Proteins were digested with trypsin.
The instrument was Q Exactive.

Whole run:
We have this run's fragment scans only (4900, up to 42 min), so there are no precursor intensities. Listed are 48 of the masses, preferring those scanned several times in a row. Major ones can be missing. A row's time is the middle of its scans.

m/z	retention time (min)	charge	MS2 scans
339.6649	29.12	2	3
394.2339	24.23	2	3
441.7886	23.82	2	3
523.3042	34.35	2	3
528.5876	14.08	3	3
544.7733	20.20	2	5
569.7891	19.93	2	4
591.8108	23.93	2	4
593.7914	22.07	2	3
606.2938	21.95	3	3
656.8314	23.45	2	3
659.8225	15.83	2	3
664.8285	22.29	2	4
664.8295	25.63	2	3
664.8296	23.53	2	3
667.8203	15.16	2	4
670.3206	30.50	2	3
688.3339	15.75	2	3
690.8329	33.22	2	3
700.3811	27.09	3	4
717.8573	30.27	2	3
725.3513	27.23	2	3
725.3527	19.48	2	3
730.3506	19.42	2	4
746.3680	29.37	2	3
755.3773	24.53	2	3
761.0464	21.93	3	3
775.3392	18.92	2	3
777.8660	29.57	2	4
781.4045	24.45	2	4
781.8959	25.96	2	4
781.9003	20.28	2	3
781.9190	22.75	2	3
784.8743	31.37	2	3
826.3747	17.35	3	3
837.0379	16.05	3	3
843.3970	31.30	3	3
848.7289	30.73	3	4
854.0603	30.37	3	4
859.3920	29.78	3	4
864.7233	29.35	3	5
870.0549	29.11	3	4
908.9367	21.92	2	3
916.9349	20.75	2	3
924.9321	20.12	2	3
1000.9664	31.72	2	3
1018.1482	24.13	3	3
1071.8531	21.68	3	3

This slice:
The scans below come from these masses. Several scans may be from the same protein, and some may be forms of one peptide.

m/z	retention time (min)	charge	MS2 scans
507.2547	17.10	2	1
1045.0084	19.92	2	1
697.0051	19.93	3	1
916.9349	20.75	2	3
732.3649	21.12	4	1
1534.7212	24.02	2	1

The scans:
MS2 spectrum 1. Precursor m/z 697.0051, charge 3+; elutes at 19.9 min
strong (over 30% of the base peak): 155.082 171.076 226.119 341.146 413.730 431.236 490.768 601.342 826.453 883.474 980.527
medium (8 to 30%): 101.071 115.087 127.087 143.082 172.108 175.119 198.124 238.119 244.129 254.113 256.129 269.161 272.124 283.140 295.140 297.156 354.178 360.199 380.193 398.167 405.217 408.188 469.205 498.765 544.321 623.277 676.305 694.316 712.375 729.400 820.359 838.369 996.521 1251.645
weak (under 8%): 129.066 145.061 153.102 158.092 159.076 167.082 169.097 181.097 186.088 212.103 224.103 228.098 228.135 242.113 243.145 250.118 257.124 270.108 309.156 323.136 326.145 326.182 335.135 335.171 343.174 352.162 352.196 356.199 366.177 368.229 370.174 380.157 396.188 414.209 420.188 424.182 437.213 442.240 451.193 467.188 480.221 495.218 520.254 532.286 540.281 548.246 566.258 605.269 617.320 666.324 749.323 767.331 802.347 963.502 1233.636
Peak assignments: 175.119 -> y1+; 360.199 -> y3+; 996.521 -> y10+; 498.765 -> y10++; 1251.645 -> y13+; 145.061 -> b2+; 242.113 -> b3+; 370.174 -> b5+; 767.331 -> b10+; 838.369 -> b11+; 158.092 -> y1-NH3+; 343.174 -> y3-NH3+; 540.281 -> y11-H2O++; 1233.636 -> y13-H2O+; 617.320 -> y13-H2O++; 224.103 -> b3-H2O+; 352.162 -> b5-H2O+; 467.188 -> b6-H2O+; 749.323 -> b10-H2O+; 820.359 -> b11-H2O+; 101.071 -> Q immonium
Top candidate: GSPGADGPAGAPGTPGPQGISGQR, probable, 90%

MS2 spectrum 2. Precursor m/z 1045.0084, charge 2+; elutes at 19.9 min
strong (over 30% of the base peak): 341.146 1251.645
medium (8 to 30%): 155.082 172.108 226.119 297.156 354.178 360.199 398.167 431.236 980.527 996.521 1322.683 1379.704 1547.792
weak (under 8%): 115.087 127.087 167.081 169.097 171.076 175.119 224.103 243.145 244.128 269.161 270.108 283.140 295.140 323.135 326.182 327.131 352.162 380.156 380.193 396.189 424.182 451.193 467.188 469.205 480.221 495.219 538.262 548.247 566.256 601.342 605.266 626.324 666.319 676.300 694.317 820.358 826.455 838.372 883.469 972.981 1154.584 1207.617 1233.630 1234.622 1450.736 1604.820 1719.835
The same neutral mass as scan 1, at another charge and at about the same time. Shared peaks include that scan's b11+, y1+, y3+, y10+ and y13+.
Peak assignments: 175.119 -> y1+; 360.199 -> y3+; 996.521 -> y10+; 1154.584 -> y12+; 1251.645 -> y13+; 626.324 -> y13++; 1322.683 -> y14+; 1379.704 -> y15+; 1450.736 -> y16+; 1547.792 -> y17+; 1604.820 -> y18+; 1719.835 -> y19+; 972.981 -> y22++; 838.372 -> b11+; 1233.630 -> y13-H2O+; 1234.622 -> y13-NH3+; 224.103 -> b3-H2O+; 352.162 -> b5-H2O+; 467.188 -> b6-H2O+; 820.358 -> b11-H2O+; 127.087 -> internal-PG-CO; 155.082 -> internal-PG; 169.097 -> internal-PA; 226.119 -> internal-PQ; 270.108 -> internal-DGP; 283.140 -> internal-GPQ; 297.156 -> internal-PAGA; 341.146 -> internal-PGAD; 380.193 -> internal-PGPQ; 398.167 -> internal-PGADG; 495.219 -> internal-PGADGP
Top candidate: GSPGADGPAGAPGTPGPQGISGQR, confident, 99%

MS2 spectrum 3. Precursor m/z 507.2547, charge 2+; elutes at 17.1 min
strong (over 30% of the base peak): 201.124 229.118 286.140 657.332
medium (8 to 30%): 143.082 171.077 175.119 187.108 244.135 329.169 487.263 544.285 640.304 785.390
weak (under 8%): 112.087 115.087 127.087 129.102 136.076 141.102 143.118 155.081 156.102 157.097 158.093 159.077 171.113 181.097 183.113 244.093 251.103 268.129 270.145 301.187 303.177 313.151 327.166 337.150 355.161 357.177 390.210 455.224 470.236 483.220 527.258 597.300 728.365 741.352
Peak assignments: 175.119 -> y1+; 303.177 -> y3+; 390.210 -> y4+; 487.263 -> y5+; 244.135 -> y5++; 544.285 -> y6+; 657.332 -> y7+; 329.169 -> y7++; 728.365 -> y8+; 785.390 -> y9+; 229.118 -> b2+; 286.140 -> b3+; 357.177 -> b4+; 158.093 -> y1-NH3+; 470.236 -> y5-NH3+; 527.258 -> y6-NH3+; 640.304 -> y7-NH3+; 268.129 -> b3-H2O+; 201.124 -> a2+; 127.087 -> internal-GP-CO; 143.082 -> internal-P[+15.9949]G-CO; 143.118 -> internal-IG-CO; 155.081 -> internal-GP; 171.077 -> internal-P[+15.9949]G; 171.113 -> internal-IG; 313.151 -> internal-PSGA; 355.161 -> internal-P[+15.9949]GPS; 483.220 -> internal-P[+15.9949]GPSGA; 112.087 -> R-NH3 immonium
Top candidate: DIGAP[+15.9949]GPSGAR, possible, 45%; or DLGAP[+15.9949]GPSGAR, possible, 45%
I/L variants: identical fragment masses.
Source protein: Collagen alpha-1(I) chain (COL1A1, P02452)

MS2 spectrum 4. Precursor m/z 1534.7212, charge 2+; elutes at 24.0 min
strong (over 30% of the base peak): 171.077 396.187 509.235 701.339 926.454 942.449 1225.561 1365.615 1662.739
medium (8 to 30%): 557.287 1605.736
Peak assignments: 557.287 -> y5+; 701.339 -> y7+; 942.449 -> y10+; 1225.561 -> y13+; 1605.736 -> y17+; 1662.739 -> y18+; 171.077 -> internal-P[+15.9949]G; 396.187 -> internal-P[+15.9949]GPQ; 509.235 -> internal-P[+15.9949]GPPGS
Top candidate: GIP[+15.9949]GPPGSP[+15.9949]GPQGFQGPPGEPGEPGSSGPMGPR, unlikely, 10%; or GIPGPP[+15.9949]GSP[+15.9949]GPQGFQGPPGEPGEPGSSGPMGPR, unlikely, 10%; or GIP[+15.9949]GPP[+15.9949]GSPGPQGFQGPPGEPGEPGSSGPMGPR, unlikely, 10%
The doubt is over which residue is modified.

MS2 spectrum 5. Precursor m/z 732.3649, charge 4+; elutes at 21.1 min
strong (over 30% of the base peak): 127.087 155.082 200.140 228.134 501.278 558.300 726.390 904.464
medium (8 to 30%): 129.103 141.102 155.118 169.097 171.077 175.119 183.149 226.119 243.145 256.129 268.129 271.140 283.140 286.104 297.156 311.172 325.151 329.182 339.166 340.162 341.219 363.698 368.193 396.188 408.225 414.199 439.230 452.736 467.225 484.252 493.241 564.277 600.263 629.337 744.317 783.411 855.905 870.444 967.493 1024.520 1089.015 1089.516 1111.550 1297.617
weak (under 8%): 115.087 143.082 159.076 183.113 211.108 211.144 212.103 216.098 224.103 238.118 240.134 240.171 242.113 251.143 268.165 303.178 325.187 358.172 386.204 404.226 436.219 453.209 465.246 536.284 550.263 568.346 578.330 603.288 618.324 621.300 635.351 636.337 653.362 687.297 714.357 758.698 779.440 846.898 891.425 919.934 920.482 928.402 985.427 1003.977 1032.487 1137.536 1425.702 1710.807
Peak assignments: 175.119 -> y1+; 303.178 -> y3+; 404.226 -> y4+; 501.278 -> y5+; 251.143 -> y5++; 558.300 -> y6+; 629.337 -> y7+; 726.390 -> y8+; 363.698 -> y8++; 783.411 -> y9+; 870.444 -> y10+; 967.493 -> y11+; 484.252 -> y11++; 1024.520 -> y12+; 271.140 -> y6-NH3++; 325.187 -> b4-H2O+; 224.103 -> internal-GPS-H2O; 226.119 -> internal-GPA; 238.118 -> internal-TGP-H2O; 242.113 -> internal-GPS; 256.129 -> internal-TGP; 268.165 -> internal-GPI; 283.140 -> internal-GPAG; 297.156 -> internal-PAGA; 329.182 -> internal-GITG; 339.166 -> internal-PSGP; 358.172 -> internal-GDKG; 467.225 -> internal-PSGPAG
Top candidate: AGITGPIGPPGPAGATGDKGETGPSGPAGPTGAR, probable, 90%

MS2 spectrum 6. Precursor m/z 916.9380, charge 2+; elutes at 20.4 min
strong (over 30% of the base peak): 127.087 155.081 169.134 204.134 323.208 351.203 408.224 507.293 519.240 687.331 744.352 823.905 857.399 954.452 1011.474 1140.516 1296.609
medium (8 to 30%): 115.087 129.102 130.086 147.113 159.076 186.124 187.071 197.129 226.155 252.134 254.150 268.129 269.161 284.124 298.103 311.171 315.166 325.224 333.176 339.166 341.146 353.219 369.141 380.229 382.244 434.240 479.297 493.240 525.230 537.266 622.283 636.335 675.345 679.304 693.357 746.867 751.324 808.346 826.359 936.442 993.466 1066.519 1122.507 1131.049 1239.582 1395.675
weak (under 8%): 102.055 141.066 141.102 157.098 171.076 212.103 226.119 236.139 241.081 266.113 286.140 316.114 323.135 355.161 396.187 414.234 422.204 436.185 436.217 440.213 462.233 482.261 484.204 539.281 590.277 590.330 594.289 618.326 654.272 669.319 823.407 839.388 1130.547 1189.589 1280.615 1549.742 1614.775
Peak assignments: 147.113 -> y1+; 204.134 -> y2+; 333.176 -> y3+; 519.240 -> y5+; 590.277 -> y6+; 687.331 -> y7+; 744.352 -> y8+; 1395.675 -> y15+; 746.867 -> y16++; 1549.742 -> y17+; 823.905 -> y18++; 187.071 -> b2+; 284.124 -> b3+; 341.146 -> b4+; 129.102 -> y1-H2O+; 130.086 -> y1-NH3+; 186.124 -> y2-H2O+; 315.166 -> y3-H2O+; 669.319 -> y7-H2O+; 266.113 -> b3-H2O+; 323.135 -> b4-H2O+; 159.076 -> a2+; 226.119 -> internal-GPA; 252.134 -> internal-PGP; 298.103 -> internal-GEE-H2O; 316.114 -> internal-GEE; 355.161 -> internal-PAGE; 484.204 -> internal-PAGEE; 102.055 -> E immonium
Top candidate: GEPGPTGIQ[+0.9840]GPPGPAGEEGK, probable, 95%

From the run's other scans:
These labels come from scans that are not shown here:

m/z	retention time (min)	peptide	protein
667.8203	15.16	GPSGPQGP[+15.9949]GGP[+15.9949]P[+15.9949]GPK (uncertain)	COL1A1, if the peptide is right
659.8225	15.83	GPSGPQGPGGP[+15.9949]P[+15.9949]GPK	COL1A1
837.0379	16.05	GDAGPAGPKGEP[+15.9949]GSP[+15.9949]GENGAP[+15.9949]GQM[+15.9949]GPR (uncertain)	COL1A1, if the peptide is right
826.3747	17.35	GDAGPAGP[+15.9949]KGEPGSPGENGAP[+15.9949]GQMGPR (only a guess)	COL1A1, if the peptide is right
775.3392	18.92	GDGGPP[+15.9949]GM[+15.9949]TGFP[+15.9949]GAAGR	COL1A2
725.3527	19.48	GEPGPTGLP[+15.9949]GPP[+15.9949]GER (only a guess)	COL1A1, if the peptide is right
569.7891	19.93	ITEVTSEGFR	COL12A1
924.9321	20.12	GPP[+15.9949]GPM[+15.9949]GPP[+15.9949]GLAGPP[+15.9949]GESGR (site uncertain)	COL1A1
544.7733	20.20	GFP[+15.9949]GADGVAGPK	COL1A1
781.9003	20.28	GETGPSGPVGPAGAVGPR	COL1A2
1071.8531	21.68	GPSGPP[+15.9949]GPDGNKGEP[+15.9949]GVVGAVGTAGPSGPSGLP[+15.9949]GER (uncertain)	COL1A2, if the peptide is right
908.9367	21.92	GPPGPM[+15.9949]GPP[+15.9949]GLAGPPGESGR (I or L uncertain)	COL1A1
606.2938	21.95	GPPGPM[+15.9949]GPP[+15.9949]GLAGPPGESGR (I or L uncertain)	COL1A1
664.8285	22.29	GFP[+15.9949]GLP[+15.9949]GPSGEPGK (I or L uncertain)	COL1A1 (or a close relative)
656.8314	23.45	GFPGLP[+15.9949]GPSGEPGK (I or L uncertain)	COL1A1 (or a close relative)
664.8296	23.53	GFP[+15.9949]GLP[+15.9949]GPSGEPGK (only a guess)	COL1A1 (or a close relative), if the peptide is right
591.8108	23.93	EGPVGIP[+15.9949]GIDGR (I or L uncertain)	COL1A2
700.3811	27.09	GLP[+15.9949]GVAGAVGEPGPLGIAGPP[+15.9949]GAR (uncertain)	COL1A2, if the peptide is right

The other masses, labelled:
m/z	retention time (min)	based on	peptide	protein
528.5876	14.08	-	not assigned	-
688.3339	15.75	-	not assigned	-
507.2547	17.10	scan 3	DIGAP[+15.9949]GPSGAR (I or L uncertain)	COL1A1
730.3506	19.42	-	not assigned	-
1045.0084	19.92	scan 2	GSPGADGPAGAPGTPGPQGISGQR	-
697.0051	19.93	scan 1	GSPGADGPAGAPGTPGPQGISGQR	-
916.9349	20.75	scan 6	GEPGPTGIQ[+0.9840]GPPGPAGEEGK	-
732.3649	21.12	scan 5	AGITGPIGPPGPAGATGDKGETGPSGPAGPTGAR	-
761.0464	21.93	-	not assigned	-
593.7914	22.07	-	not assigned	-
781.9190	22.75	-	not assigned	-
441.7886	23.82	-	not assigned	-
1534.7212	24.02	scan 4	GIP[+15.9949]GPPGSP[+15.9949]GPQGFQGPPGEPGEPGSSGPMGPR (only a guess)	-
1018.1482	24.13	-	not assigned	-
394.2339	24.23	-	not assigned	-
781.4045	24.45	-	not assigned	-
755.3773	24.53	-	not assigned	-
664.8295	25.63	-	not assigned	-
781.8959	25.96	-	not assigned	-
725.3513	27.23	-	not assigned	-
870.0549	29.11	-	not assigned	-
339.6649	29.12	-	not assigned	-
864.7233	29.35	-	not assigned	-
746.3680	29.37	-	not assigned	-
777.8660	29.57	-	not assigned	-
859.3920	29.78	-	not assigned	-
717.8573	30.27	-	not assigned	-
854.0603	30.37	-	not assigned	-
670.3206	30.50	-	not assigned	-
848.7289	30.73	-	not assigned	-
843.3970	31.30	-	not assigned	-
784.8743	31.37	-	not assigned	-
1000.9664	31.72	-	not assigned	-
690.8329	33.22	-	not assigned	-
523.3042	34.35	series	probably a PEG-type polymer or detergent, one of a series with steps of C2H4O	-